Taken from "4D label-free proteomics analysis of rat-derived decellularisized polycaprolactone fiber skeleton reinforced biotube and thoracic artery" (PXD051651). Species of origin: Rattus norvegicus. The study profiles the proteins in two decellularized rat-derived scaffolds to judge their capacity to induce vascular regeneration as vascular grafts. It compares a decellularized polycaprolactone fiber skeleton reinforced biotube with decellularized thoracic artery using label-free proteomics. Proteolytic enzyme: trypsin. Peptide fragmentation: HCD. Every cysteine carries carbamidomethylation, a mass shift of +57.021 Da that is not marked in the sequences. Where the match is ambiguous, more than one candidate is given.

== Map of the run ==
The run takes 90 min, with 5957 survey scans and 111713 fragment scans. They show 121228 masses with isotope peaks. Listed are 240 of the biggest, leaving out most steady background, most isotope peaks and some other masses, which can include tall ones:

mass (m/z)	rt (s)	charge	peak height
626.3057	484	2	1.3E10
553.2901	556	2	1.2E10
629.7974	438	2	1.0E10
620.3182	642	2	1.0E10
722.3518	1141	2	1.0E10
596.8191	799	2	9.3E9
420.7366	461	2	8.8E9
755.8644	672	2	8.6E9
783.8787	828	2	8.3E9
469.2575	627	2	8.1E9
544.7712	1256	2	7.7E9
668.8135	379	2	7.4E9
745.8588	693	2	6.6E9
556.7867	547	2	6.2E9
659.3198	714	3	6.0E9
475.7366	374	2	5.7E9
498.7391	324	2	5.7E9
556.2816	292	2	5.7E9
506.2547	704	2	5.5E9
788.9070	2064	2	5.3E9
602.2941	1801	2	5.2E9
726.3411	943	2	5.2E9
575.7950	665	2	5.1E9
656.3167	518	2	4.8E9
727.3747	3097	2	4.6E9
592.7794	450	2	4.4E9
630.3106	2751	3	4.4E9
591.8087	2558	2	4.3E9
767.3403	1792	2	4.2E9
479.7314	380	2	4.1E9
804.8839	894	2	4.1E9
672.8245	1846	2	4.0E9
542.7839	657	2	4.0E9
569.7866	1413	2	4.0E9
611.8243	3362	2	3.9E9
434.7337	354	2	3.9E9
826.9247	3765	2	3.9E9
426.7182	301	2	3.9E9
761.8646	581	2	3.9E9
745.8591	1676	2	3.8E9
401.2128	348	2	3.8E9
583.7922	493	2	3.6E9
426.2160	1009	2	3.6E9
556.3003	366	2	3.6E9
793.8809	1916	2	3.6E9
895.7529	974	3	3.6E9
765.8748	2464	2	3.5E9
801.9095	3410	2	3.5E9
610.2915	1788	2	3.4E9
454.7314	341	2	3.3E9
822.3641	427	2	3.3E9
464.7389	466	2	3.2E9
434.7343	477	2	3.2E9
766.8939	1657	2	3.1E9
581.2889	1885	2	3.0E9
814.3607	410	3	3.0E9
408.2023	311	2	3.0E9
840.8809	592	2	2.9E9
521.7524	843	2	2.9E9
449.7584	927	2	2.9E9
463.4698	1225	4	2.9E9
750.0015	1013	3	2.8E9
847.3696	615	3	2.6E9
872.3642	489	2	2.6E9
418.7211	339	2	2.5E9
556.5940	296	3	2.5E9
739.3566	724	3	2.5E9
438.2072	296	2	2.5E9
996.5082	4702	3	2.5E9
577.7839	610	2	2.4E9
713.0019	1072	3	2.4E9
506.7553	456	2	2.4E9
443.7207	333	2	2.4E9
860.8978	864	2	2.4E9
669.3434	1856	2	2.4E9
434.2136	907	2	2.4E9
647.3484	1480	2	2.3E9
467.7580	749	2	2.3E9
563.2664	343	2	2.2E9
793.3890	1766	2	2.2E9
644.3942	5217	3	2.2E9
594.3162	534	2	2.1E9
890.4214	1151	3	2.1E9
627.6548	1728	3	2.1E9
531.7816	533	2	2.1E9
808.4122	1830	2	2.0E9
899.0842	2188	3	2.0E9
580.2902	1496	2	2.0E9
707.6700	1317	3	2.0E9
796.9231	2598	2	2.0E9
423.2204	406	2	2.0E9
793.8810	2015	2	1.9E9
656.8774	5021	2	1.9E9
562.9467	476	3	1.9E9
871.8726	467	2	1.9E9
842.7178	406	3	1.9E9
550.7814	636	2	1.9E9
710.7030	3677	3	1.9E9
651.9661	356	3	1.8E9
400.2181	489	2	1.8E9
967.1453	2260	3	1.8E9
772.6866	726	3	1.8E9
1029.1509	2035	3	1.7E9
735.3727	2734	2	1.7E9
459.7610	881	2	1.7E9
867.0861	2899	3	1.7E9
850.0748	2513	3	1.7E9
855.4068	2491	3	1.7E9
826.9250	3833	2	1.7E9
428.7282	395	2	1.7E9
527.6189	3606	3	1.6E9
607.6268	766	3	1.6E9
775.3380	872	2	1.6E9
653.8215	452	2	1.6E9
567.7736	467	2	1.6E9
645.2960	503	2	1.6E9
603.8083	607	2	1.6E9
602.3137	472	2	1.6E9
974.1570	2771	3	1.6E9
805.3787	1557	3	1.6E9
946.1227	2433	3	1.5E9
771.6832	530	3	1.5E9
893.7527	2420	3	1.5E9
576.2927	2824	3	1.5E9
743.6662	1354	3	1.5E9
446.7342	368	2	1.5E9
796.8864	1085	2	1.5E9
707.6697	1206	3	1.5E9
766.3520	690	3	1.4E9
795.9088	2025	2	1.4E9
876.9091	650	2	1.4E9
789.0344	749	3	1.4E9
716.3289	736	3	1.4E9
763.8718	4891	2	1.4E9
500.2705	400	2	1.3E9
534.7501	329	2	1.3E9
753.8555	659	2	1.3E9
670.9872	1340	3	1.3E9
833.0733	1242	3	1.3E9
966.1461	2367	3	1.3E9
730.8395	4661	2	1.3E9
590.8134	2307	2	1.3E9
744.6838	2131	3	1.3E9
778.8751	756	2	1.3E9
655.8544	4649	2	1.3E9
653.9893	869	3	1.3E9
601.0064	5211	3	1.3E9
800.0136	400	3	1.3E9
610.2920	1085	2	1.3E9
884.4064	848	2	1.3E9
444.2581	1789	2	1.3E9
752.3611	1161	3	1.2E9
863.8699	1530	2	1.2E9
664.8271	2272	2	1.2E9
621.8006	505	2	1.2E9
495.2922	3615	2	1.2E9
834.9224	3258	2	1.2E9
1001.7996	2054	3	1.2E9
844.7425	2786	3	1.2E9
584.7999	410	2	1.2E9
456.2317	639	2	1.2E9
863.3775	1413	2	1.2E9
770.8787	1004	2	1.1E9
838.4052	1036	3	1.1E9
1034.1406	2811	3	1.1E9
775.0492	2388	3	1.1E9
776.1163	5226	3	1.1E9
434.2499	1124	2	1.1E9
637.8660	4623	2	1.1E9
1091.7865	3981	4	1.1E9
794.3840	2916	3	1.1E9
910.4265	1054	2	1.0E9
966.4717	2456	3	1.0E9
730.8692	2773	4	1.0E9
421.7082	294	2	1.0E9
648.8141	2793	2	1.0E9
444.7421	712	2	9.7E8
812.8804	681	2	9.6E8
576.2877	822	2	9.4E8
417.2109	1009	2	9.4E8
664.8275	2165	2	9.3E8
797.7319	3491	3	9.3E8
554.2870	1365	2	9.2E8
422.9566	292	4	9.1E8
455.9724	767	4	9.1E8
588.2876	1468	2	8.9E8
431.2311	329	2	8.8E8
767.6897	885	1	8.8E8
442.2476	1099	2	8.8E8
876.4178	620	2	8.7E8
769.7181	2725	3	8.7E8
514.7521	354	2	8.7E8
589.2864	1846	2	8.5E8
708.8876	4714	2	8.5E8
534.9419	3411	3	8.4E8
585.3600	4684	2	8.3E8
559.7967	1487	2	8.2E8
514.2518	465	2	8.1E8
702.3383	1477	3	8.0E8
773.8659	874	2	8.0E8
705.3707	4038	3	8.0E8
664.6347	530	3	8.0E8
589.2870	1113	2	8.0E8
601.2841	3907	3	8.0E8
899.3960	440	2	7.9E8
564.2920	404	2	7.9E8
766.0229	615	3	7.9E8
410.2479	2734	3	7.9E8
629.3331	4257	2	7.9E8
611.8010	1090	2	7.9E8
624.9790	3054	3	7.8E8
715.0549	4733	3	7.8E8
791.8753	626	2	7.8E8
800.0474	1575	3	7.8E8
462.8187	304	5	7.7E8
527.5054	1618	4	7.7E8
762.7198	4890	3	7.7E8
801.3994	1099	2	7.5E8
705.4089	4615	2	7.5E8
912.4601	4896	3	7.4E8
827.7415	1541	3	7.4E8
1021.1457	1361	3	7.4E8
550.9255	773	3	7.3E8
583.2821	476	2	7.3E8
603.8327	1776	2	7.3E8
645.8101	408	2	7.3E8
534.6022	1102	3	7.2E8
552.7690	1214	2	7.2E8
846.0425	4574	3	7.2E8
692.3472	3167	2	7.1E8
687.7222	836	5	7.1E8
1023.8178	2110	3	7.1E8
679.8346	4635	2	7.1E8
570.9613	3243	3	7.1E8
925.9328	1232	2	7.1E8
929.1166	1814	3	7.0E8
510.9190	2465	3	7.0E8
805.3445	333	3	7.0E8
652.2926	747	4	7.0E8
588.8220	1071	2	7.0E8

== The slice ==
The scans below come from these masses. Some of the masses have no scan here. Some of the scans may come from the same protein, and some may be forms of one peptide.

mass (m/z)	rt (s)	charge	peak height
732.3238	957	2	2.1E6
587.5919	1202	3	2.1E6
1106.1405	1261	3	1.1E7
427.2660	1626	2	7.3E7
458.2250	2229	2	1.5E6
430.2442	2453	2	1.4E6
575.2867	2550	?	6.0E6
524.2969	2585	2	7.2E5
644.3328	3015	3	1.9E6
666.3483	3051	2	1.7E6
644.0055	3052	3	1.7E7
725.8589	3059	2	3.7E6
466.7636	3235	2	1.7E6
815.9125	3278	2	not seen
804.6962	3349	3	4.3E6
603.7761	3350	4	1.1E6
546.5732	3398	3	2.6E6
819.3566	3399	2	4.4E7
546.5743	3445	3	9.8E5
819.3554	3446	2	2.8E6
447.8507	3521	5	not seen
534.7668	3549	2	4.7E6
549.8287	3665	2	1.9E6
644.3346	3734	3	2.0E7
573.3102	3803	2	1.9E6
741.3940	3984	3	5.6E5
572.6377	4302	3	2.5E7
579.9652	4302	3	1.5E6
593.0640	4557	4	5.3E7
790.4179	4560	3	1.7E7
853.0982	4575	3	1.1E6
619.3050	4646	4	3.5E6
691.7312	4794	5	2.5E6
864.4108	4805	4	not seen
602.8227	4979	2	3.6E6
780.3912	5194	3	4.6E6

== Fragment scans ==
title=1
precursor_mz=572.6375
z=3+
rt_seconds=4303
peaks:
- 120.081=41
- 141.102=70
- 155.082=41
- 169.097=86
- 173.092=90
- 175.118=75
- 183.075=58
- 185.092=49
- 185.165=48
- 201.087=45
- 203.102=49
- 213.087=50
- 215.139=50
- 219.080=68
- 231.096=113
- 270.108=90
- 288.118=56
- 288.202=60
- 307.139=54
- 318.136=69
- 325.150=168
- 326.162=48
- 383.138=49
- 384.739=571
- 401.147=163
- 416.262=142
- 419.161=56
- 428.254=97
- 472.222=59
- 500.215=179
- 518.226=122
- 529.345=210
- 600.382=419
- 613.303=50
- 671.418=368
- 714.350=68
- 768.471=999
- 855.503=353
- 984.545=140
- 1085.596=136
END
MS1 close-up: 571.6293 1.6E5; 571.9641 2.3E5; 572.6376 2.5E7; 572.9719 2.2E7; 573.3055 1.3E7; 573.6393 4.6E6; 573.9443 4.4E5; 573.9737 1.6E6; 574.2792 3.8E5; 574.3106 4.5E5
Potential peptides: {"EASMVITESPAALQLR": "99%"}
From: RCG45489, isoform CRA_a (Stom, F7EZ18)
Identified fragments: 141.102 internal PA-CO, 169.097 internal PA, 173.092 a2, 175.118 y1, 183.075 b2-H2O, 185.092 internal SP, 201.087 b2, 203.102 internal TE-CO, 213.087 internal TE-H2O, 215.139 internal IT, 219.080 internal SM, 231.096 internal TE, 270.108 b3-H2O, 288.118 b3, 288.202 y2, 384.739 y7²⁺, 401.147 b4-H2O, 416.262 y3, 419.161 b4, 428.254 y8²⁺, 500.215 b5-H2O, 518.226 b5, 529.345 y4, 600.382 y5, 613.303 b6-H2O, 671.418 y6, 714.350 b7-H2O, 768.471 y7, 855.503 y8, 984.545 y9, 1085.596 y10

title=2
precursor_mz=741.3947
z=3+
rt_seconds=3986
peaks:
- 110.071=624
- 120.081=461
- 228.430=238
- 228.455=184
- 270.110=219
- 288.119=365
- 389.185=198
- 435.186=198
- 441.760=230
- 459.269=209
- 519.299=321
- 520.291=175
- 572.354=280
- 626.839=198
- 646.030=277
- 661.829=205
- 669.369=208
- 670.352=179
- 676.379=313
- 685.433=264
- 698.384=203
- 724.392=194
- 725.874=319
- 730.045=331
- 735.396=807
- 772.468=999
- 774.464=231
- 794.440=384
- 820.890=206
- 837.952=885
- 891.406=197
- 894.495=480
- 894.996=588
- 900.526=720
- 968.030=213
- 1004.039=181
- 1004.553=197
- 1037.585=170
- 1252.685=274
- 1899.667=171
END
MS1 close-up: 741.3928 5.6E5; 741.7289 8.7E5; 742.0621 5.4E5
Potential peptides: {"ESAFLSHVVSQHQSLLGNIR": "99%"}
From: ATP synthase F(1) complex subunit alpha, mitochondrial (Atp5f1a, P15999)
Identified fragments: 110.071 imm H, 120.081 imm F, 270.110 b3-H2O, 288.119 b3, 435.186 b4, 441.760 y8-H2O²⁺, 459.269 y4, 519.299 y9²⁺, 572.354 y5, 626.839 y11²⁺, 661.829 b12²⁺, 669.369 y18³⁺, 676.379 y12²⁺, 685.433 y6, 698.384 y19³⁺, 735.396 precursor-H2O³⁺, 772.468 y7, 794.440 y14²⁺, 837.952 y15²⁺, 894.495 y16²⁺, 894.996 y16²⁺+i, 900.526 y8, 968.030 y17²⁺, 1037.585 y9, 1252.685 y11

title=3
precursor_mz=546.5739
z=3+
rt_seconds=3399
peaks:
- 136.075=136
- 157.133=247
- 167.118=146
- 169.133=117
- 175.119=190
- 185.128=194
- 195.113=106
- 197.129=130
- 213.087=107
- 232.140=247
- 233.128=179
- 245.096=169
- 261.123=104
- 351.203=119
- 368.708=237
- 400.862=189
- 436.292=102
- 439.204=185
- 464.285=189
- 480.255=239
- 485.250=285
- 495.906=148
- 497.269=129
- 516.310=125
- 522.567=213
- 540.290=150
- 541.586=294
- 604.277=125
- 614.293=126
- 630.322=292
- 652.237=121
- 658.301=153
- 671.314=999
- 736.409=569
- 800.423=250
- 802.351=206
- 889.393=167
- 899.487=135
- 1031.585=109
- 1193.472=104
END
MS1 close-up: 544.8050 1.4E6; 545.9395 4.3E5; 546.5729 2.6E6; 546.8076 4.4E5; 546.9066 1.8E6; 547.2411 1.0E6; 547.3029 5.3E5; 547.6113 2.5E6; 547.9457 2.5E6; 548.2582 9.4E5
Potential peptides: {"LAPYSGCSMGEYFR": "99%"}
From: ATP synthase F(1) complex subunit alpha, mitochondrial (Atp5f1a, P15999)
Identified fragments: 136.075 imm Y, 157.133 a2, 167.118 b2-H2O, 175.119 y1, 185.128 b2, 485.250 y3, 614.293 y4, 652.237 internal PYSGCS, 671.314 y5, 802.351 y6, 889.393 y7, 1193.472 y10

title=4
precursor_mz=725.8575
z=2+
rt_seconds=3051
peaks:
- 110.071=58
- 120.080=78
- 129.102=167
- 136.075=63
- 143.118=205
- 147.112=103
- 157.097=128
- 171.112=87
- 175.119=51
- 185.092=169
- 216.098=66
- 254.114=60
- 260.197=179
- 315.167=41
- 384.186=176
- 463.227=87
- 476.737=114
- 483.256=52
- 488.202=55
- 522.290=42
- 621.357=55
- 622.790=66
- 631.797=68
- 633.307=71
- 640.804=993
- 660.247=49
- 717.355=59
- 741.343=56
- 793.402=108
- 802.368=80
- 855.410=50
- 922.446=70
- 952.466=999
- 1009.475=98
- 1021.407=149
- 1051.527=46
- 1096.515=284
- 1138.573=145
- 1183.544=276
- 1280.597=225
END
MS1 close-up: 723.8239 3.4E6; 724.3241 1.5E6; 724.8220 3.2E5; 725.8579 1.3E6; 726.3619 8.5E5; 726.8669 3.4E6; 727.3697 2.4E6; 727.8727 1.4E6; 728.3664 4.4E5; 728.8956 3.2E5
Potential peptides: {"AVPSSSEGDVFDLK": "99%"}
From: Vacuolar protein sorting 13 homolog C (Vps13c, A0A8I5ZMR7)
Identified fragments: 120.080 imm F, 129.102 y1-H2O, 143.118 a2, 147.112 y1, 157.097 internal PS-CO, 171.112 b2, 185.092 internal PS, 260.197 y2, 522.290 y4, 621.357 y5, 631.797 y12-H2O²⁺, 640.804 y12²⁺, 793.402 y7, 922.446 y8, 1009.475 y9, 1096.515 y10, 1183.544 y11, 1280.597 y12

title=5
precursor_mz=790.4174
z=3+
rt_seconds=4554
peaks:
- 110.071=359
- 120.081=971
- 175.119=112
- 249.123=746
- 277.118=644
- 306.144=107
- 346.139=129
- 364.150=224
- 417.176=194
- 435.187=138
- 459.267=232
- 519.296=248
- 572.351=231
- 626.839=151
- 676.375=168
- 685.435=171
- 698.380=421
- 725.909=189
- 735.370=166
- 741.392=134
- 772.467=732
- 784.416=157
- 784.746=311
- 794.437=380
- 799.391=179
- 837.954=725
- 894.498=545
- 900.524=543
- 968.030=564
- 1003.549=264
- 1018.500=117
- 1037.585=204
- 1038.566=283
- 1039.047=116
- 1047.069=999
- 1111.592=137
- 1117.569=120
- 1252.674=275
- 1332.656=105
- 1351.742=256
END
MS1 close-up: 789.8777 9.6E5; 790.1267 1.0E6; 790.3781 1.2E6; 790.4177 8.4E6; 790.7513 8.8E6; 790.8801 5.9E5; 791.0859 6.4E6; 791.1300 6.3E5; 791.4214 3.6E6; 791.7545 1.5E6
Against scan 2, this peptide measures about 147.07 Da heavier. Recurring here: scan 2's y11, y11²⁺, y12²⁺, y14²⁺, y15²⁺, y16²⁺, y17²⁺ and y19³⁺. Shifted by that mass: that scan's b3 to 435.187 (b4 here).
Potential peptides: {"FESAFLSHVVSQHQSLLGNIR": "99%"}
From: ATP synthase F(1) complex subunit alpha, mitochondrial (Atp5f1a, P15999)
Identified fragments: 110.071 imm H, 120.081 imm F, 175.119 y1, 249.123 a2, 277.118 b2, 306.144 internal SAF, 346.139 b3-H2O, 364.150 b3, 417.176 b4-H2O, 435.187 b4, 459.267 y4, 519.296 y9²⁺, 572.351 y5, 626.839 y11²⁺, 676.375 y12²⁺, 685.435 y6, 698.380 y19³⁺, 725.909 y13²⁺, 741.392 y20³⁺, 772.467 y7, 784.416 precursor-H2O³⁺, 784.746 precursor-NH3³⁺, 794.437 y14²⁺, 799.391 b14²⁺, 837.954 y15²⁺, 894.498 y16²⁺, 900.524 y8, 968.030 y17²⁺, 1003.549 y18²⁺, 1018.500 b9, 1037.585 y9, 1047.069 y19²⁺, 1111.592 y20²⁺, 1117.569 b10, 1252.674 y11, 1332.656 b12, 1351.742 y12

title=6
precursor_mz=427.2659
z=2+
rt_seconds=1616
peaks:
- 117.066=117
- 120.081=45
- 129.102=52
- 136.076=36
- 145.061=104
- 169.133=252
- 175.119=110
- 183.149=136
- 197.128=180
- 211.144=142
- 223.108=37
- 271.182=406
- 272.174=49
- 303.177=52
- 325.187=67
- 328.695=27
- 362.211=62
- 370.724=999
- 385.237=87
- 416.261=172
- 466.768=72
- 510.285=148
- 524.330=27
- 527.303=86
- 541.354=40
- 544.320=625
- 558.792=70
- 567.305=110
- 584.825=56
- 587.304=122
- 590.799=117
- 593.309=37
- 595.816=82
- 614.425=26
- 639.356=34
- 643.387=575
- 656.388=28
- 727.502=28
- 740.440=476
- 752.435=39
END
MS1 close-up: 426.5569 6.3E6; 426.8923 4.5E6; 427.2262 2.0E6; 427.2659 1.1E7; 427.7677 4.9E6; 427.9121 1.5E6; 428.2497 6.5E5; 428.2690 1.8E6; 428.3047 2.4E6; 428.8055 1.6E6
Potential peptides: {"LPVQLQR": "90%", "IPVQLQR": "10%"}
These differ only by I and L, which have the same mass.
From: RCG45489, isoform CRA_a (Stom, F7EZ18)
Identified fragments, taking the likeliest candidate: 169.133 internal PV-CO, 175.119 y1, 183.149 a2, 197.128 internal PV, 211.144 b2, 303.177 y2, 325.187 internal PVQ, 362.211 y6-NH3²⁺, 370.724 y6²⁺, 416.261 y3, 544.320 y4, 643.387 y5, 740.440 y6

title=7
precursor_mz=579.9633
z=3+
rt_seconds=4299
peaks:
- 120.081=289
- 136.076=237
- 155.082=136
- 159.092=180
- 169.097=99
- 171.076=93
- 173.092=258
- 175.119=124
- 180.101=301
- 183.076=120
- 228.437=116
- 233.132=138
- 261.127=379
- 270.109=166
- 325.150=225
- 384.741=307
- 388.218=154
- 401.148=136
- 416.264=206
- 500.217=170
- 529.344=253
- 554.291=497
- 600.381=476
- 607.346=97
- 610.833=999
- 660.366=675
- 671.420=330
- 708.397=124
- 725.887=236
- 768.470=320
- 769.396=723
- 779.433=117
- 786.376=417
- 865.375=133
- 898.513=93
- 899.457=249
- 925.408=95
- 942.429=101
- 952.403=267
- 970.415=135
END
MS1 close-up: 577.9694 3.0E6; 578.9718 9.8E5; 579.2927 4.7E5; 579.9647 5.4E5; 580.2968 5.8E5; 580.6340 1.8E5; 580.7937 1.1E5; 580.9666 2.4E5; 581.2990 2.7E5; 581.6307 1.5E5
Against scan 1, the neutral mass is about 21.98 Da heavier. Shared peaks include scan 1's y1, y3, y4, y5, y6, y7 and y7²⁺.
Potential peptides: {"EASMVITESPAALQLR plus a sodium ion in place of a proton (+21.982 Da), site not determined": "90%"}
From: RCG45489, isoform CRA_a (Stom, F7EZ18)
Identified fragments: 169.097 internal PA, 173.092 a2, 175.119 y1, 183.076 b2-H2O, 270.109 b3-H2O, 384.741 y7²⁺, 401.148 b4-H2O, 416.264 y3, 500.217 b5-H2O, 529.344 y4, 554.291 y10²⁺, 600.381 y5, 610.833 y11²⁺, 660.366 y12²⁺, 671.420 y6, 725.887 y13²⁺, 768.470 y7, 769.396 y14²⁺, 865.375 b8-H2O, 952.403 b9-H2O, 970.415 b9

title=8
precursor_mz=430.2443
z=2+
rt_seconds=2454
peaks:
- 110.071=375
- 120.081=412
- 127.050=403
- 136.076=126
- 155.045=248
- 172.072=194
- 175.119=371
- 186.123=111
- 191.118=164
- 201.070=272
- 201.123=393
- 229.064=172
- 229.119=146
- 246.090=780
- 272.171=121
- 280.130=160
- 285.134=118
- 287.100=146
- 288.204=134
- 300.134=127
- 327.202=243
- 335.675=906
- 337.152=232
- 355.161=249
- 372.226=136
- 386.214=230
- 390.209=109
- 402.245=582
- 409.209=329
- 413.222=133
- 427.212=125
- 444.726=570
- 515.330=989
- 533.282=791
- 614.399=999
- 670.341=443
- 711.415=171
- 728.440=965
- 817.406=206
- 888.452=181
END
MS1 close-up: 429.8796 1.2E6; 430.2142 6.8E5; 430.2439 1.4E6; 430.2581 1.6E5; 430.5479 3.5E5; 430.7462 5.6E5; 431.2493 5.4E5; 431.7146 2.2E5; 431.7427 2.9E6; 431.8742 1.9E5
Potential peptides: {"MNVLNIR": "99%"}
From: Beta-galactosidase (Glb1, A6I3N5)
Identified fragments: 175.119 y1, 229.064 b2-NH3, 246.090 b2, 288.204 y2, 327.202 internal NVL, 402.245 y3, 515.330 y4, 614.399 y5, 711.415 y6-NH3, 728.440 y6
Probable second peptide in the scan: GNDIAFHFNPR (3+, m/z 429.88): 172.072 b2, 272.171 y2, 287.100 b3, 386.214 y3, 533.282 y4, 670.341 y5, 817.406 y6, 888.452 y7

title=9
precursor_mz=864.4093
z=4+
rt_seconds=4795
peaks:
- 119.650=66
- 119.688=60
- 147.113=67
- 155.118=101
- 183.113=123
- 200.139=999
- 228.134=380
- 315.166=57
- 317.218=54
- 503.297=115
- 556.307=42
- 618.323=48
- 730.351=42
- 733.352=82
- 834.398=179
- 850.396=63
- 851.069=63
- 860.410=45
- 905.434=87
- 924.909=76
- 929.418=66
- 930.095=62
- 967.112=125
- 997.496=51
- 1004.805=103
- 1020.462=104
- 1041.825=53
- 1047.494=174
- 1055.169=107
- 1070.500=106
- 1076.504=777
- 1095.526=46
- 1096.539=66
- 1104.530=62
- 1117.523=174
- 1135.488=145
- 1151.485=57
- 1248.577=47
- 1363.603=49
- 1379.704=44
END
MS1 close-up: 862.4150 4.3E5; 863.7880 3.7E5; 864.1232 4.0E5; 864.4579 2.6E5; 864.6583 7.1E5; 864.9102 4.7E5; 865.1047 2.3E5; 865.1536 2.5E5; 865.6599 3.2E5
Potential peptides: {"NLSQILSDREEIAHHM(ox)QSTLDDATDDWGIK": "99%"}
From: RCG45489, isoform CRA_a (Stom, F7EZ18)
Identified fragments: 147.113 y1, 200.139 a2, 228.134 b2, 315.166 b3, 317.218 y3, 503.297 y4, 556.307 b5, 618.323 y5, 733.352 y6, 834.398 y7, 905.434 y8, 924.909 y16²⁺, 929.418 y24³⁺, 967.112 y25³⁺, 1004.805 y26³⁺, 1020.462 y9, 1047.494 y27³⁺, 1076.504 y28³⁺, 1095.526 b19-NH3²⁺, 1135.488 y10, 1248.577 y11

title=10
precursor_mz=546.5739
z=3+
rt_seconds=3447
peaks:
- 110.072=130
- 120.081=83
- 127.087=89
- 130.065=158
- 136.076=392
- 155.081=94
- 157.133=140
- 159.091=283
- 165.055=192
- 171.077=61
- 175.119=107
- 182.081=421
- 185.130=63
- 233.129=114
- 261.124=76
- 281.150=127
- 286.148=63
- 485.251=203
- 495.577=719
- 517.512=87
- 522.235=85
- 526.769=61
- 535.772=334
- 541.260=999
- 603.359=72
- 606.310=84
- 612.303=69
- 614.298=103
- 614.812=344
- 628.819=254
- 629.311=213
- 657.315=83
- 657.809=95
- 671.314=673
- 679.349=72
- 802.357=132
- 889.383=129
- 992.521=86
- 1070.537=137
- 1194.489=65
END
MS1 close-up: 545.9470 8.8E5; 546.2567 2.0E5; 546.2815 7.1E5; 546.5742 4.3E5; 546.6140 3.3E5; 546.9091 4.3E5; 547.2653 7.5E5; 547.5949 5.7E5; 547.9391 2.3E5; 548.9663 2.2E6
Same precursor as scan 3. Shared peaks include that scan's b2, y1, y3, y4, y5, y6 and y7.
Potential peptides: {"LAPYSGCSMGEYFR": "99%"}
From: ATP synthase F(1) complex subunit alpha, mitochondrial (Atp5f1a, P15999)
Identified fragments: 120.081 imm F, 136.076 imm Y, 157.133 a2, 175.119 y1, 185.130 b2, 485.251 y3, 614.298 y4, 671.314 y5, 802.357 y6, 889.383 y7

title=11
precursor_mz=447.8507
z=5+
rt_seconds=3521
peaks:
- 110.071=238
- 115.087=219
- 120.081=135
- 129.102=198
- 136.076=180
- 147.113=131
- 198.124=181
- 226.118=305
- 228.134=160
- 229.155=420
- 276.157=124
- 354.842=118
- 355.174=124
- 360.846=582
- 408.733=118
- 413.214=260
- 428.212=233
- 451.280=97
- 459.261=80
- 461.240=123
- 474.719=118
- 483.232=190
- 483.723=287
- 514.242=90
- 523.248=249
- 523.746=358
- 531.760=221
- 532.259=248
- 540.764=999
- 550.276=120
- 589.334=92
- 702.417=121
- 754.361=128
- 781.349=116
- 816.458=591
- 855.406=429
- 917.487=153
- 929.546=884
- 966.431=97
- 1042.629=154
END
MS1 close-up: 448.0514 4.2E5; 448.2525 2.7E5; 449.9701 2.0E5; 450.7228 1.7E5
Potential peptides: {"INLKPSYLIIPQTGFHHEK": "99%"}
From: Vacuolar protein sorting 13 homolog C (Vps13c, A0A8I5ZMR7)
Identified fragments: 110.071 imm H, 120.081 imm F, 129.102 y1-H2O, 136.076 imm Y, 147.113 y1, 198.124 internal PQ-CO, 226.118 internal PQ, 228.134 b2, 276.157 y2, 360.846 y9³⁺, 408.733 b7²⁺, 413.214 y3, 428.212 y7²⁺, 461.240 internal PSYL, 483.232 y8-H2O²⁺, 483.723 y8-NH3²⁺, 531.760 y9-H2O²⁺, 532.259 y4-H2O, 540.764 y9²⁺, 550.276 y4, 754.361 y6, 816.458 b7, 855.406 y7, 929.546 b8, 966.431 y8-NH3, 1042.629 b9

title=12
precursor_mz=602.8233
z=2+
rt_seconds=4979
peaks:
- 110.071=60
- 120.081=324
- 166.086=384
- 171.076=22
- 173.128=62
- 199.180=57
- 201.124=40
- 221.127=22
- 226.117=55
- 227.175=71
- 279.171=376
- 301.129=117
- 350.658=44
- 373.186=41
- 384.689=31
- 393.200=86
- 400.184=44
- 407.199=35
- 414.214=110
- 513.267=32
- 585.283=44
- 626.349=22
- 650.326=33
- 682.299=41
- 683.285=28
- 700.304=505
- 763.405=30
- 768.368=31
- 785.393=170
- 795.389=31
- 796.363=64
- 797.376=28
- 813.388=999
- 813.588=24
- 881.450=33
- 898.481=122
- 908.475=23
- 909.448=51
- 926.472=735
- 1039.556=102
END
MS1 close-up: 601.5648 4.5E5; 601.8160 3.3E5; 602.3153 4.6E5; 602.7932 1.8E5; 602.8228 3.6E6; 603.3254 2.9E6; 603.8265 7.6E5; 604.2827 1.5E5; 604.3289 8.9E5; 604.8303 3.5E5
Potential peptides: {"YHLGNDIILF": "99%"}
From: Beta-galactosidase (Glb1, A6I3N5)
Identified fragments: 110.071 imm H, 120.081 imm F, 166.086 y1, 199.180 internal II-CO, 227.175 internal II, 279.171 y2, 301.129 b2, 350.658 b6²⁺, 400.184 internal LGND, 407.199 b7²⁺, 414.214 b3, 585.283 b5, 682.299 b6-H2O, 683.285 b6-NH3, 700.304 b6, 785.393 a7, 796.363 b7-NH3, 813.388 b7, 898.481 a8, 909.448 b8-NH3, 926.472 b8, 1039.556 b9

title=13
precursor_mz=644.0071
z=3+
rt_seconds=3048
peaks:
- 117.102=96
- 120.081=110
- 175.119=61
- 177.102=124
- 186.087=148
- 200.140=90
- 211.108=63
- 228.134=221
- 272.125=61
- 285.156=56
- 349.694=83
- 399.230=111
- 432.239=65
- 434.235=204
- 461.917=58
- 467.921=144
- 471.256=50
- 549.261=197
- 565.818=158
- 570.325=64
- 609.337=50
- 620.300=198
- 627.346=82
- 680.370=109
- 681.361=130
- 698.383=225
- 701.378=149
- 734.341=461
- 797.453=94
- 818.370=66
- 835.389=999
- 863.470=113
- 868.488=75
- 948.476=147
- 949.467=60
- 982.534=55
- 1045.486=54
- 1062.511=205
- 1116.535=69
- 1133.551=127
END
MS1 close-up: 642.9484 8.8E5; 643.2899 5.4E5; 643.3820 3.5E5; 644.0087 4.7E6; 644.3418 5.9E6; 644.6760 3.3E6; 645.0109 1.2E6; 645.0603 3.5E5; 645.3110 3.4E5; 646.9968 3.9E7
Potential peptides: {"VQNATLAVANITNADSATR": "99%"}
From: RCG45489, isoform CRA_a (Stom, F7EZ18)
Identified fragments: 175.119 y1, 186.087 internal NA, 200.140 a2, 211.108 b2-NH3, 228.134 b2, 285.156 internal VAN, 434.235 y4, 549.261 y5, 609.337 b6-H2O, 620.300 y6, 627.346 b6, 680.370 b7-H2O, 681.361 b7-NH3, 698.383 b7, 734.341 y7, 797.453 b8, 818.370 y8-NH3, 835.389 y8, 868.488 b9, 948.476 y9, 982.534 b10, 1045.486 y10-NH3, 1062.511 y10, 1116.535 y11-NH3, 1133.551 y11

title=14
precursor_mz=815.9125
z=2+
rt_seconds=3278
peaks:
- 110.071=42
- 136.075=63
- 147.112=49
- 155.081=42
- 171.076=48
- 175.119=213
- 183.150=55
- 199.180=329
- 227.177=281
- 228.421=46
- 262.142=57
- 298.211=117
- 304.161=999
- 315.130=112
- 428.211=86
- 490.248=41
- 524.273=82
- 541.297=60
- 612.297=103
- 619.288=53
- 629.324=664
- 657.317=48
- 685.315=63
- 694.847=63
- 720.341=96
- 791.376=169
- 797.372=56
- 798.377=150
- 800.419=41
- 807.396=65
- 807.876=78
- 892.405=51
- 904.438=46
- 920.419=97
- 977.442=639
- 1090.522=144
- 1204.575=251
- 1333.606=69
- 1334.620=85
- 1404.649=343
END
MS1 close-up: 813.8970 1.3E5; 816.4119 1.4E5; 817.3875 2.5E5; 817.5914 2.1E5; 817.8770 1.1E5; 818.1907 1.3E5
Potential peptides: {"ILAENLGEATEDIDK": "99%"}
From: Vacuolar protein sorting 13 homolog C (Vps13c, A0A8I5ZMR7)
Identified fragments: 147.112 y1, 199.180 a2, 227.177 b2, 262.142 y2, 298.211 b3, 315.130 internal AEN, 428.211 internal LAEN, 490.248 y4, 524.273 b5-NH3, 541.297 b5, 619.288 y5, 720.341 y6, 791.376 y7, 807.396 precursor-NH3²⁺, 920.419 y8, 977.442 y9, 1090.522 y10, 1204.575 y11, 1333.606 y12, 1334.620 y12+i, 1404.649 y13

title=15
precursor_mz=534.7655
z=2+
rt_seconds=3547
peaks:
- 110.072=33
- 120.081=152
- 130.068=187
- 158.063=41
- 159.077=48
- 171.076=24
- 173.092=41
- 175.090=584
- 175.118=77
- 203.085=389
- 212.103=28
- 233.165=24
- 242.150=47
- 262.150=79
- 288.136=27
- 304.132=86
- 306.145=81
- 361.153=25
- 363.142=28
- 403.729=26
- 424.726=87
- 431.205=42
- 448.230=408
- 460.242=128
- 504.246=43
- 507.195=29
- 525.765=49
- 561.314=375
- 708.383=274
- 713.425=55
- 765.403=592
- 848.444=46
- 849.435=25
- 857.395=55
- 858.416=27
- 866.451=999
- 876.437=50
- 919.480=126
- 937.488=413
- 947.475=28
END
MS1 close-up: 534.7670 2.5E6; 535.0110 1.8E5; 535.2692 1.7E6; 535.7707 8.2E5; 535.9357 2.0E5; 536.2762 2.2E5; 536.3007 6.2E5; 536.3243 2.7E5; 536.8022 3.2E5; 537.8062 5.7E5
Potential peptides: {"MATGFIWSR": "99%"}
From: Mitochondrial pyruvate carrier 2 (Mpc2, P38718)
Identified fragments: 120.081 imm F, 159.077 internal TG, 173.092 internal AT, 175.090 a2, 175.118 y1, 203.085 b2, 262.150 y2, 288.136 internal TGF-H2O, 304.132 b3, 306.145 internal TGF, 361.153 b4, 424.726 y7-H2O²⁺, 431.205 y3-NH3, 448.230 y3, 460.242 y8-H2O²⁺, 525.765 precursor-H2O²⁺, 561.314 y4, 708.383 y5, 765.403 y6, 848.444 y7-H2O, 866.451 y7, 919.480 y8-H2O, 937.488 y8

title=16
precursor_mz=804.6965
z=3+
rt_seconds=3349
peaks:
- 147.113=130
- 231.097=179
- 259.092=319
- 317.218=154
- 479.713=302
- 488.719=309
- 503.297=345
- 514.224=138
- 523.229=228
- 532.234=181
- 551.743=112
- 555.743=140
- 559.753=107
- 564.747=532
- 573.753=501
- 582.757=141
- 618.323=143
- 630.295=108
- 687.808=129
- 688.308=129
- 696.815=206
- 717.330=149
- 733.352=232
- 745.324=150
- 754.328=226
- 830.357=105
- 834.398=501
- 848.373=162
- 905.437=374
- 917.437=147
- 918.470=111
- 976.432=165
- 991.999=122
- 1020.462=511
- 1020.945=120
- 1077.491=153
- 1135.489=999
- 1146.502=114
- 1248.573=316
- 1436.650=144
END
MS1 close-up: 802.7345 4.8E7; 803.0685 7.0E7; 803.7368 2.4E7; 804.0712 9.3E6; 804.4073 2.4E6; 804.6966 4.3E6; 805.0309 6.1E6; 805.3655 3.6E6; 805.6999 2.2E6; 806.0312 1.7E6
Against scan 9, this peptide measures about 1042.54 Da lighter. The peaks in common include scan 9's y4, y5, y6, y7, y8, y9, y10 and y11.
Potential peptides: {"EEIAHHMQSTLDDATDDWGIK": "99%"}
From: RCG45489, isoform CRA_a (Stom, F7EZ18)
Identified fragments: 147.113 y1, 231.097 a2, 259.092 b2, 317.218 y3, 479.713 b8-H2O²⁺, 488.719 b8²⁺, 503.297 y4, 523.229 b9-H2O²⁺, 532.234 b9²⁺, 573.753 b10-H2O²⁺, 582.757 b10²⁺, 618.323 y5, 630.295 b11-H2O²⁺, 687.808 b12-H2O²⁺, 688.308 b12-NH3²⁺, 696.815 b12²⁺, 717.330 b6, 733.352 y6, 745.324 b13-H2O²⁺, 754.328 b13²⁺, 830.357 b7-H2O, 834.398 y7, 848.373 b7, 905.437 y8, 976.432 b8, 1020.462 y9, 1077.491 y19²⁺, 1135.489 y10, 1146.502 b10-H2O, 1248.573 y11, 1436.650 y13

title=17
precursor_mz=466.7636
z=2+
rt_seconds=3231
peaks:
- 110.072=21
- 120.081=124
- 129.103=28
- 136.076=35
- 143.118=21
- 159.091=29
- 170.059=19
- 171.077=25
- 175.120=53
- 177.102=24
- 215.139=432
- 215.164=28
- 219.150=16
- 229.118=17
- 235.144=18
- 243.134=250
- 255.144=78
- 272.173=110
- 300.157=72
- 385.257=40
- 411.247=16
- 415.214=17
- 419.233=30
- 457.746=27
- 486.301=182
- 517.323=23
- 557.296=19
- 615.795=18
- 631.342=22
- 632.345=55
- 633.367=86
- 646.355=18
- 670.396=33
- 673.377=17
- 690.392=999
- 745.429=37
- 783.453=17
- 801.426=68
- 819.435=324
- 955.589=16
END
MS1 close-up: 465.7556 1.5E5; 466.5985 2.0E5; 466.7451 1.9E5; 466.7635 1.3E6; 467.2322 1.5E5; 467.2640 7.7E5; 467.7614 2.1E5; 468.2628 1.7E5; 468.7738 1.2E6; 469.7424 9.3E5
Potential peptides: {"LEGFTLPR": "99%"}
From: Xanthine dehydrogenase/oxidase (Xdh, P22985)
Identified fragments: 120.081 imm F, 175.120 y1, 215.139 a2, 235.144 y4-NH3²⁺, 243.134 b2, 255.144 y2-NH3, 272.173 y2, 300.157 b3, 385.257 y3, 486.301 y4, 633.367 y5, 673.377 y6-NH3, 690.392 y6, 801.426 y7-H2O, 819.435 y7

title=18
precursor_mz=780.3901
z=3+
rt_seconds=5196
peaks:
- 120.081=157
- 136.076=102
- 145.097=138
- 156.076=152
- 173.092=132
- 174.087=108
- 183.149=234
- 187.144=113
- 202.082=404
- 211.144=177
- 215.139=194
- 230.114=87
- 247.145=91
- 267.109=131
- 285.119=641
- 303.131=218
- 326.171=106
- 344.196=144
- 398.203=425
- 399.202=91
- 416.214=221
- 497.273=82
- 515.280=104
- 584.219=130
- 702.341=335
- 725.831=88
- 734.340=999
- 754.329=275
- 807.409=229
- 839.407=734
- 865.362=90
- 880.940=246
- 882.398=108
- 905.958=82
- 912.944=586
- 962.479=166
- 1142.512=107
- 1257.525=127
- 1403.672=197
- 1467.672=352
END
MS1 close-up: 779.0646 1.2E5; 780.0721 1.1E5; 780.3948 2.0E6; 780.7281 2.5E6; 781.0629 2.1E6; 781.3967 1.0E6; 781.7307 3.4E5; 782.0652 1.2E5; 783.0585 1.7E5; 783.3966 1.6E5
Potential peptides: {"NSTIVFPLPIDM(ox)LQGIM(ox)GSHH": "99%"}
From: RCG45489, isoform CRA_a (Stom, F7EZ18)
Identified fragments: 120.081 imm F, 156.076 y1, 174.087 a2, 183.149 internal PL-CO, 187.144 internal TI-CO, 202.082 b2, 211.144 internal PL, 215.139 internal TI, 247.145 internal VF, 285.119 b3-H2O, 303.131 b3, 326.171 internal PID, 344.196 internal VFP, 398.203 b4-H2O, 416.214 b4, 497.273 b5-H2O, 515.280 b5, 584.219 y5, 702.341 y13-CH4SO²⁺, 725.831 y13-NH3²⁺, 734.340 y13²⁺, 754.329 y7, 807.409 y15-CH4SO²⁺, 839.407 y15²⁺, 865.362 y8-NH3, 880.940 y16-CH4SO²⁺, 882.398 y8, 912.944 y16²⁺, 962.479 y17²⁺, 1142.512 y10, 1257.525 y11, 1403.672 y13-CH4SO, 1467.672 y13

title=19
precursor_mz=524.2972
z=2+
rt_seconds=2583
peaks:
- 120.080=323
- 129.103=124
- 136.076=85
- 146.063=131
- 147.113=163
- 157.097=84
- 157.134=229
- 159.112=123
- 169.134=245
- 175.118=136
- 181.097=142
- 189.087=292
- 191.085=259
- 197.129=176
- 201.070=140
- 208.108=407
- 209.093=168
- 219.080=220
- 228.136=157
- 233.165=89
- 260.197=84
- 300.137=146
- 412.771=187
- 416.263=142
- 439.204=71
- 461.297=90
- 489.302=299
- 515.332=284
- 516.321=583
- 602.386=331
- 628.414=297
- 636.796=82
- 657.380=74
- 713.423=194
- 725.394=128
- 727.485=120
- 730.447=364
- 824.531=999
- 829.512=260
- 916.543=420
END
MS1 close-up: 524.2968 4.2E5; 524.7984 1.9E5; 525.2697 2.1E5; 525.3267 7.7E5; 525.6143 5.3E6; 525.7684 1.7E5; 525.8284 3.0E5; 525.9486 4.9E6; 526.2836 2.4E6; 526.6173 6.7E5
Potential peptides: {"MSVQLTQLK": "99%"}
From: Vacuolar protein sorting 13 homolog C (Vps13c, A0A8I5ZMR7)
Identified fragments: 129.103 y1-H2O, 147.113 y1, 191.085 a2, 201.070 b2-H2O, 219.080 b2, 260.197 y2, 300.137 b3-H2O, 489.302 y4, 602.386 y5, 713.423 y6-NH3, 730.447 y6, 829.512 y7, 916.543 y8

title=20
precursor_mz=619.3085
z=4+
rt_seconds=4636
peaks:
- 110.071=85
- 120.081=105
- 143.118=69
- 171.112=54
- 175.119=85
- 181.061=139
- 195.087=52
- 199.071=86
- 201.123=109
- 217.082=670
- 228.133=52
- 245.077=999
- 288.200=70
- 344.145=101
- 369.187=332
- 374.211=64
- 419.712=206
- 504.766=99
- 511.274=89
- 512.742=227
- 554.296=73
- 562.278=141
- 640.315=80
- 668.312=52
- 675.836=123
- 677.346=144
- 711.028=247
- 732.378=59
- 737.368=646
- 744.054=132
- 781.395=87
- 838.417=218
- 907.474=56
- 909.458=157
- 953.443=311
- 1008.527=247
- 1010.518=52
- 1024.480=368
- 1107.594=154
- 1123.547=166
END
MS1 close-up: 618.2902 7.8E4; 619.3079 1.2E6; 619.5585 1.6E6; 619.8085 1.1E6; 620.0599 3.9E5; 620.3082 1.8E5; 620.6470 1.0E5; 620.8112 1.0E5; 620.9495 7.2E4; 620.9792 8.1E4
Potential peptides: {"DEVTCVGHIIGAVVADTPEHAQR": "99%"}
From: Xanthine dehydrogenase/oxidase (Xdh, P22985)
Identified fragments: 110.071 imm H, 143.118 internal IG-CO, 171.112 internal IG, 175.119 y1, 195.087 internal GH, 201.123 internal VT, 217.082 a2, 228.133 internal GAV, 245.077 b2, 344.145 b3, 369.187 y6²⁺, 374.211 y3, 419.712 y7²⁺, 511.274 y4, 512.742 y9²⁺, 562.278 y10²⁺, 640.315 y5, 675.836 y13²⁺, 677.346 y19³⁺, 711.028 y20³⁺, 732.378 y14²⁺, 737.368 y6, 744.054 y21³⁺, 838.417 y7, 953.443 y8, 1024.480 y9, 1123.547 y10

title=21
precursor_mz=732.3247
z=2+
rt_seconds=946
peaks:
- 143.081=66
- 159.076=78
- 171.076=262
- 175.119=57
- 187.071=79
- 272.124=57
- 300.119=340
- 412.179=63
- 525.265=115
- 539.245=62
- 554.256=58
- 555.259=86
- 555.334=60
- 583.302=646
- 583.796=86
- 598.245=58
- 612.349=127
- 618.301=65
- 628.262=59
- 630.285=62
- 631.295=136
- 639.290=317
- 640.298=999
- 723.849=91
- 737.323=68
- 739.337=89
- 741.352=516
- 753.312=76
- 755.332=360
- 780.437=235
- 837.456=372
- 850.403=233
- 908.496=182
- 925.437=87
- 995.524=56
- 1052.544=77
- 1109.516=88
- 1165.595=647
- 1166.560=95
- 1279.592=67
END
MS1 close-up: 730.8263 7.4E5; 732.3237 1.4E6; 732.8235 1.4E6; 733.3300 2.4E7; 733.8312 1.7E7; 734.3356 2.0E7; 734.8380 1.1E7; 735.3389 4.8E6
Potential peptides: none found

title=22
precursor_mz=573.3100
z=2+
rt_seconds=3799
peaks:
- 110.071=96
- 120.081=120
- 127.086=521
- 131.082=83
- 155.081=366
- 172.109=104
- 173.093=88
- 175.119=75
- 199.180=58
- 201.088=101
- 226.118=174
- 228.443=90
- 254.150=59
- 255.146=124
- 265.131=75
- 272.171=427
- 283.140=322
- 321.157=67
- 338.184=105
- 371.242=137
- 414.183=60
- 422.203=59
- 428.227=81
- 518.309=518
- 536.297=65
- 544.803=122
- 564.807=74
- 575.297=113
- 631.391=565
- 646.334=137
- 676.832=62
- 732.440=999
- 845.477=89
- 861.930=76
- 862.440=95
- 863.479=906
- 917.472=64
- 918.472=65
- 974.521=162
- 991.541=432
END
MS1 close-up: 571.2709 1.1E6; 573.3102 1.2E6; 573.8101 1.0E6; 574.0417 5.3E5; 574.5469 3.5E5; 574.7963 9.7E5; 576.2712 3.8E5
Potential peptides: {"GPQMTLFVPR": "99%"}
From: Beta-galactosidase (Glb1, A6I3N5)
Identified fragments: 120.081 imm F, 127.086 a2, 155.081 b2, 175.119 y1, 226.118 internal PQ, 255.146 a3, 265.131 b3-H2O, 272.171 y2, 283.140 b3, 371.242 y3, 414.183 b4, 518.309 y4, 544.803 y9²⁺, 631.391 y5, 732.440 y6, 845.477 y7-H2O, 863.479 y7, 974.521 y8-NH3, 991.541 y8

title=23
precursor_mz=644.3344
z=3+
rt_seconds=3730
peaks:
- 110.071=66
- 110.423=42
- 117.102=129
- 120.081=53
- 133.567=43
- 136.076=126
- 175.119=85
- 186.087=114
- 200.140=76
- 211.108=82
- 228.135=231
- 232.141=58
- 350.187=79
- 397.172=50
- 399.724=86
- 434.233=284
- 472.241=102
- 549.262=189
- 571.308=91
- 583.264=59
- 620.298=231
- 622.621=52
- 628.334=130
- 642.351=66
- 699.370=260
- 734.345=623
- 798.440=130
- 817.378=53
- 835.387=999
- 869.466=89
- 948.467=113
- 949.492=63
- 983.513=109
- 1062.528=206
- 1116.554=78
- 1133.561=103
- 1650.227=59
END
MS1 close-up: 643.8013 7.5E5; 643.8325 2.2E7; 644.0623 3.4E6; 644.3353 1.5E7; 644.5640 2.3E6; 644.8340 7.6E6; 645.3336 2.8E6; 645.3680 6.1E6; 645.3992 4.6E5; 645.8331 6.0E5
Relative to scan 13, this peptide measures about 0.98 Da heavier. The peaks in common include that scan's y4, y5, y6, y7, y8, y9, y10 and y11. Moved by the same mass: that scan's b6 to 628.334, b7 to 699.370, b8 to 798.440, b9 to 869.466, b10 to 983.513.
Potential peptides: {"VQN(deam)ATLAVANITNADSATR": "90%"}
From: RCG45489, isoform CRA_a (Stom, F7EZ18)
Identified fragments: 175.119 y1, 186.087 internal AN, 200.140 a2, 211.108 b2-NH3, 228.135 b2, 397.172 b4-NH3, 434.233 y4, 549.262 y5, 620.298 y6, 628.334 b6, 699.370 b7, 734.345 y7, 798.440 b8, 817.378 y8-H2O, 835.387 y8, 869.466 b9, 948.467 y9, 983.513 b10, 1062.528 y10, 1133.561 y11

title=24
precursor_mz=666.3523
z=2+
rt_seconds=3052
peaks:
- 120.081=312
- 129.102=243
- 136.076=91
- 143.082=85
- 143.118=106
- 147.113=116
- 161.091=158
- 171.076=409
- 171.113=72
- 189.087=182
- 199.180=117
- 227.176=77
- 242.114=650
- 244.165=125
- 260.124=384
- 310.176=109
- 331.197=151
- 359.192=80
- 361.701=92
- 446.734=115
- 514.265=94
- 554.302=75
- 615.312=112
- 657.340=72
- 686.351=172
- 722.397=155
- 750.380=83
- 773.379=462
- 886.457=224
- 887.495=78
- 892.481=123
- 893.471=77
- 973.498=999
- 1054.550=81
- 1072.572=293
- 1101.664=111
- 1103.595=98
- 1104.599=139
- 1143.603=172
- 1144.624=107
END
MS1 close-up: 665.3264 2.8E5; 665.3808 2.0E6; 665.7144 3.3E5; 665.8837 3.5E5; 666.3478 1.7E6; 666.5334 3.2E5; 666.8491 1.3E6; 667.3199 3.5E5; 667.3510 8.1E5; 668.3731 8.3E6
Potential peptides: {"TSAVSLSATGFYK": "90%"}
From: Xanthine dehydrogenase/oxidase (Xdh, P22985)
Identified fragments: 120.081 imm F, 129.102 y1-H2O, 136.076 imm Y, 143.118 internal AV-CO, 147.113 y1, 161.091 a2, 171.076 b2-H2O, 171.113 internal AV, 189.087 b2, 242.114 b3-H2O, 260.124 b3, 310.176 y2, 331.197 a4, 359.192 b4, 514.265 y4, 615.312 y5, 657.340 precursor-H2O²⁺, 686.351 y6, 773.379 y7, 973.498 y9, 1054.550 y10-H2O, 1072.572 y10, 1143.603 y11

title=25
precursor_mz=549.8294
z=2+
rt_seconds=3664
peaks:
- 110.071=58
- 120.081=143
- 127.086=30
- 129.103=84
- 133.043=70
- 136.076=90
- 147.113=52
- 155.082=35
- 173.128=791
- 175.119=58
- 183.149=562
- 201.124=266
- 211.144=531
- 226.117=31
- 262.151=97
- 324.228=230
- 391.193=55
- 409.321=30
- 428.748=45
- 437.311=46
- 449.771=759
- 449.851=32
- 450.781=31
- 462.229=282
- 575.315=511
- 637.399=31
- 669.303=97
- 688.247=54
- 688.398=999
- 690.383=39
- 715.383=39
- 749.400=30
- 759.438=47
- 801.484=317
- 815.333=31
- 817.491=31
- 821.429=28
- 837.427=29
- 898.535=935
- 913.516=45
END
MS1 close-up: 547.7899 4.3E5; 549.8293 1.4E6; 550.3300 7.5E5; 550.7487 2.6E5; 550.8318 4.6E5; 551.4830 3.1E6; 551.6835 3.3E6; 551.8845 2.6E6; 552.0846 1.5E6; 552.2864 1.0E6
Potential peptides: {"TVPLLLAESR": "99%"}
From: Vacuolar protein sorting 13 homolog C (Vps13c, A0A8I5ZMR7)
Identified fragments: 173.128 a2, 175.119 y1, 183.149 internal PL-CO, 201.124 b2, 211.144 internal PL, 262.151 y2, 324.228 internal PLL, 391.193 y3, 437.311 internal PLLL, 449.771 y8²⁺, 462.229 y4, 575.315 y5, 688.398 y6, 801.484 y7, 898.535 y8

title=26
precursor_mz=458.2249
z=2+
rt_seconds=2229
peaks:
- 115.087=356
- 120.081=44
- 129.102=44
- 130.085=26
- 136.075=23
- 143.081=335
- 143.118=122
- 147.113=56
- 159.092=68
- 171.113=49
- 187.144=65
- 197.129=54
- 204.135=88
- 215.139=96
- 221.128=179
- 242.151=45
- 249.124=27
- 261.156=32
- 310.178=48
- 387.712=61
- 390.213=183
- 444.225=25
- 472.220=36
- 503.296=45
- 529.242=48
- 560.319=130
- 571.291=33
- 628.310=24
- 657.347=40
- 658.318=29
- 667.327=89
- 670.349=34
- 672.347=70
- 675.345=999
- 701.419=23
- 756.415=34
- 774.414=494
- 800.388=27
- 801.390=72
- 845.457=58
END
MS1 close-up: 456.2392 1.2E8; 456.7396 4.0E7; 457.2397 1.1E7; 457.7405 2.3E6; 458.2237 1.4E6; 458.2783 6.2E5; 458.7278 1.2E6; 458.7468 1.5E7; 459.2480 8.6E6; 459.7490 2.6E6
Potential peptides: {"TFELDYK": "90%"}
From: Beta-galactosidase (Glb1, A6I3N5)
Identified fragments: 120.081 imm F, 129.102 y1-H2O, 130.085 y1-NH3, 136.075 imm Y, 147.113 y1, 221.128 a2, 249.124 b2, 310.178 y2, 667.327 y5

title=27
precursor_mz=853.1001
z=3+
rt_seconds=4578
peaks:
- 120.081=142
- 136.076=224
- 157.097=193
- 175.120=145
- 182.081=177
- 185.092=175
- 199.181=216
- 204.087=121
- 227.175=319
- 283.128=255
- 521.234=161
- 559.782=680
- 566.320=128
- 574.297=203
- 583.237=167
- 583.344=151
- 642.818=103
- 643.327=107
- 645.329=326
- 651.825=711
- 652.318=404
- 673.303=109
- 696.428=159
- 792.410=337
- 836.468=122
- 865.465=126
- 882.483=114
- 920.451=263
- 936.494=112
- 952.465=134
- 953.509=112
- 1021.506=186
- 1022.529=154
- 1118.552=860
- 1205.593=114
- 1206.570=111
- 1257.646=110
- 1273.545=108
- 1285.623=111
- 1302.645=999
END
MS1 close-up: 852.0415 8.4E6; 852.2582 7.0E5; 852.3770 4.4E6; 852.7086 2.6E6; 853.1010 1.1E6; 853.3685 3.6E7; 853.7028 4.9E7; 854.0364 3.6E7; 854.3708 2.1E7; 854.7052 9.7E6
Potential peptides: {"ILLENLGEASSQPSPTQFAQEAAR": "99%"}
From: Vacuolar protein sorting 13 homolog C (Vps13c, A0A8I5ZMR7)
Identified fragments: 120.081 imm F, 157.097 internal PS-CO, 175.120 y1, 185.092 internal PS, 199.181 a2, 227.175 b2, 559.782 y10²⁺, 566.320 b5-NH3, 574.297 y5, 583.344 b5, 642.818 y12-H2O²⁺, 645.329 y6, 651.825 y12²⁺, 696.428 b6, 792.410 y7, 865.465 b8-NH3, 882.483 b8, 920.451 y8, 936.494 b9-NH3, 1021.506 y9, 1118.552 y10, 1205.593 y11, 1285.623 y12-NH3, 1302.645 y12

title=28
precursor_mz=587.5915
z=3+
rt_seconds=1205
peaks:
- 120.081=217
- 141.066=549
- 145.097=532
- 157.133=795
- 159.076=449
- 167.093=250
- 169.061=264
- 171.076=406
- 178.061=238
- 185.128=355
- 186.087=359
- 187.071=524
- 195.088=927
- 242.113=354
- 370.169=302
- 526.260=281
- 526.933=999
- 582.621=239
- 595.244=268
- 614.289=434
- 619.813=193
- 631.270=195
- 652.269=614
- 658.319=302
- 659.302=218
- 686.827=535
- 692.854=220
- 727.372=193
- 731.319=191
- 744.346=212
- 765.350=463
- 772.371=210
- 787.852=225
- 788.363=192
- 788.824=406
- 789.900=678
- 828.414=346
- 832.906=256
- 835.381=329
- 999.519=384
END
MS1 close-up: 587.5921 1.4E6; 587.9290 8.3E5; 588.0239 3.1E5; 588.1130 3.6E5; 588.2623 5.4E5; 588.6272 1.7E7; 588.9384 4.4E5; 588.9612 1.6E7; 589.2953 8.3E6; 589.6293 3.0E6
Potential peptides: {"ADSDGPDFQTIHDNTK": "90%"}
From: Vacuolar protein sorting 13 homolog C (Vps13c, A0A8I5ZMR7)
Identified fragments: 120.081 imm F, 159.076 a2, 169.061 b2-H2O, 187.071 b2, 614.289 y5, 658.319 y11²⁺, 686.827 y12²⁺, 727.372 y6, 744.346 y13²⁺, 787.852 y14²⁺, 828.414 y7

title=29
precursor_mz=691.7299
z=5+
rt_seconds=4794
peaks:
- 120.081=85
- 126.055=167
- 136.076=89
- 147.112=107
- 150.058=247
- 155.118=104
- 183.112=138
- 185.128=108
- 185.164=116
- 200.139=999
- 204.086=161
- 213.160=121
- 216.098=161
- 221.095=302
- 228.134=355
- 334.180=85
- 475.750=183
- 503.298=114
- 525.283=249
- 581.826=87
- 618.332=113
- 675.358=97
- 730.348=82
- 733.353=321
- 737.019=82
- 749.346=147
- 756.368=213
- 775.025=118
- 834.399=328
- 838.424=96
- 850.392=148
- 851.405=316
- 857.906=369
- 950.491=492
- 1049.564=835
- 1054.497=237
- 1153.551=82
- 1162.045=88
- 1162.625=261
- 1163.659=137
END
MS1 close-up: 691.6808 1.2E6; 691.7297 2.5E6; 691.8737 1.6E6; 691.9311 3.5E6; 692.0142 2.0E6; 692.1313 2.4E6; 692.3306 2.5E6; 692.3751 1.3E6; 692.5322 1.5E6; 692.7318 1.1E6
Same neutral mass as scan 9, in a different charge state and at about the same time. The peaks in common include scan 9's b2, y1, y4, y6 and y7.
Potential peptides: {"NLSQILSDREEIAHHM(ox)QSTLDDATDDWGIK": "60%", "something else": "40%"}
From: RCG45489, isoform CRA_a (Stom, F7EZ18), if the peptide is right
Identified fragments: 147.112 y1, 200.139 a2, 228.134 b2, 503.298 y4, 733.353 y6, 834.399 y7

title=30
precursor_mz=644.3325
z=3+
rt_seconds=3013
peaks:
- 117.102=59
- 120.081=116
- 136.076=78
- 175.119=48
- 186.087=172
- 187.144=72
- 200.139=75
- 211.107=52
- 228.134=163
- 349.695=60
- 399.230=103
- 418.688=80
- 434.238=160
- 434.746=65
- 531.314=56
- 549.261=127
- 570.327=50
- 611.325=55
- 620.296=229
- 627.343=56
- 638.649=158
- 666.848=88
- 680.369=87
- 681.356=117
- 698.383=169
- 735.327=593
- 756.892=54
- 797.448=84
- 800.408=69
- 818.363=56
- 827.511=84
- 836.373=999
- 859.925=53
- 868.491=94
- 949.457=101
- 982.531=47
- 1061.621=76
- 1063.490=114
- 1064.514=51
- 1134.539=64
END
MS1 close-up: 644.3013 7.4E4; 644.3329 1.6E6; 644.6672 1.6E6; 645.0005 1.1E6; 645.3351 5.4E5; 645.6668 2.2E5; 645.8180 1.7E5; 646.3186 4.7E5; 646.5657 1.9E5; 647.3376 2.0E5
The same precursor as scan 23, but 12 min earlier. A modification may sit on another residue here, which would move the fragments between the two sites. Shared peaks include scan 23's b2, y1, y4, y5 and y6.
Potential peptides: {"VQNATLAVANITN(deam)ADSATR": "99%"}
From: RCG45489, isoform CRA_a (Stom, F7EZ18)
Identified fragments: 175.119 y1, 186.087 internal NA, 200.139 a2, 211.107 b2-NH3, 228.134 b2, 418.688 y8²⁺, 434.238 y4, 549.261 y5, 620.296 y6, 627.343 b6, 638.649 precursor-NH3³⁺, 680.369 b7-H2O, 681.356 b7-NH3, 698.383 b7, 735.327 y7, 797.448 b8, 818.363 y8-H2O, 836.373 y8, 868.491 b9, 949.457 y9, 982.531 b10, 1063.490 y10, 1134.539 y11

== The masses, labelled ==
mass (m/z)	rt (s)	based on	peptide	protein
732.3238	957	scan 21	unknown	-
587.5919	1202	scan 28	ADSDGPDFQTIHDNTK	Vps13c
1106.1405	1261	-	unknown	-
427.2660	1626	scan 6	LPVQLQR	Stom
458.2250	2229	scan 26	TFELDYK	Glb1
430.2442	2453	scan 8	MNVLNIR	Glb1
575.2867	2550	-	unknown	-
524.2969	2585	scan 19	MSVQLTQLK	Vps13c
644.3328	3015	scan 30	VQNATLAVANITN(deam)ADSATR	Stom
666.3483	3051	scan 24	TSAVSLSATGFYK	Xdh
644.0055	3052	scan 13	VQNATLAVANITNADSATR	Stom
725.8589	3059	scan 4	AVPSSSEGDVFDLK	Vps13c
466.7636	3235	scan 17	LEGFTLPR	Xdh
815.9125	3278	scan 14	ILAENLGEATEDIDK	Vps13c
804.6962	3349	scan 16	EEIAHHMQSTLDDATDDWGIK	Stom
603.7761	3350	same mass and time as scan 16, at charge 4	EEIAHHMQSTLDDATDDWGIK	Stom
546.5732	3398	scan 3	LAPYSGCSMGEYFR	Atp5f1a
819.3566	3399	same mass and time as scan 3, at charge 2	LAPYSGCSMGEYFR	Atp5f1a
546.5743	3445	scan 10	LAPYSGCSMGEYFR	Atp5f1a
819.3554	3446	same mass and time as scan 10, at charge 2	LAPYSGCSMGEYFR	Atp5f1a
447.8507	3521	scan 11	INLKPSYLIIPQTGFHHEK	Vps13c
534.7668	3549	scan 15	MATGFIWSR	Mpc2
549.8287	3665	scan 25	TVPLLLAESR	Vps13c
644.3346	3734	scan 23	VQN(deam)ATLAVANITNADSATR	Stom
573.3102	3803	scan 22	GPQMTLFVPR	Glb1
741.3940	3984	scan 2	ESAFLSHVVSQHQSLLGNIR	Atp5f1a
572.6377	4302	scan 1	EASMVITESPAALQLR	Stom
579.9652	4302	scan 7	EASMVITESPAALQLR, carrying a sodium ion in place of a proton (+21.982 Da) at an undetermined site	Stom
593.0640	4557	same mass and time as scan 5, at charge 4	FESAFLSHVVSQHQSLLGNIR	Atp5f1a
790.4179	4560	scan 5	FESAFLSHVVSQHQSLLGNIR	Atp5f1a
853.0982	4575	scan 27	ILLENLGEASSQPSPTQFAQEAAR	Vps13c
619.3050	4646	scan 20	DEVTCVGHIIGAVVADTPEHAQR	Xdh
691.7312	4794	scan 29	NLSQILSDREEIAHHM(ox)QSTLDDATDDWGIK (uncertain)	Stom, if the peptide is right
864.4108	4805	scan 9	NLSQILSDREEIAHHM(ox)QSTLDDATDDWGIK	Stom
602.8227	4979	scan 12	YHLGNDIILF	Glb1
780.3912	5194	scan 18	NSTIVFPLPIDM(ox)LQGIM(ox)GSHH	Stom

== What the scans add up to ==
- Scans 1, 6, 7, 9, 13, 16, 18, 23 and 30: 6 peptides of RCG45489, isoform CRA_a (Stom, F7EZ18). These scans cover residues 126-144, 159-188, 199-205, 236-251 and 264-284 of its 284 residues. Scan 29 may belong here too.
- Scans 2, 3, 5 and 10: 3 peptides of ATP synthase F(1) complex subunit alpha, mitochondrial (Atp5f1a, P15999). These scans cover residues 288-301 and 507-527 of its 553 residues.
- Scans 4, 11, 14, 19, 25, 27 and 28: 7 peptides of Vacuolar protein sorting 13 homolog C (Vps13c, A0A8I5ZMR7). These scans cover residues 668-686, 1341-1355, 1488-1503, 1561-1574, 1781-1789, 1855-1878 and 2267-2276 of its 3718 residues.
- Scans 8, 12, 22 and 26: 4 peptides of Beta-galactosidase (Glb1, A6I3N5). These scans cover residues 32-38, 210-219, 462-468 and 598-607 of its 647 residues.
- Scans 17, 20 and 24: 3 peptides of Xanthine dehydrogenase/oxidase (Xdh, P22985). These scans cover residues 658-680, 959-966 and 1122-1134 of its 1331 residues.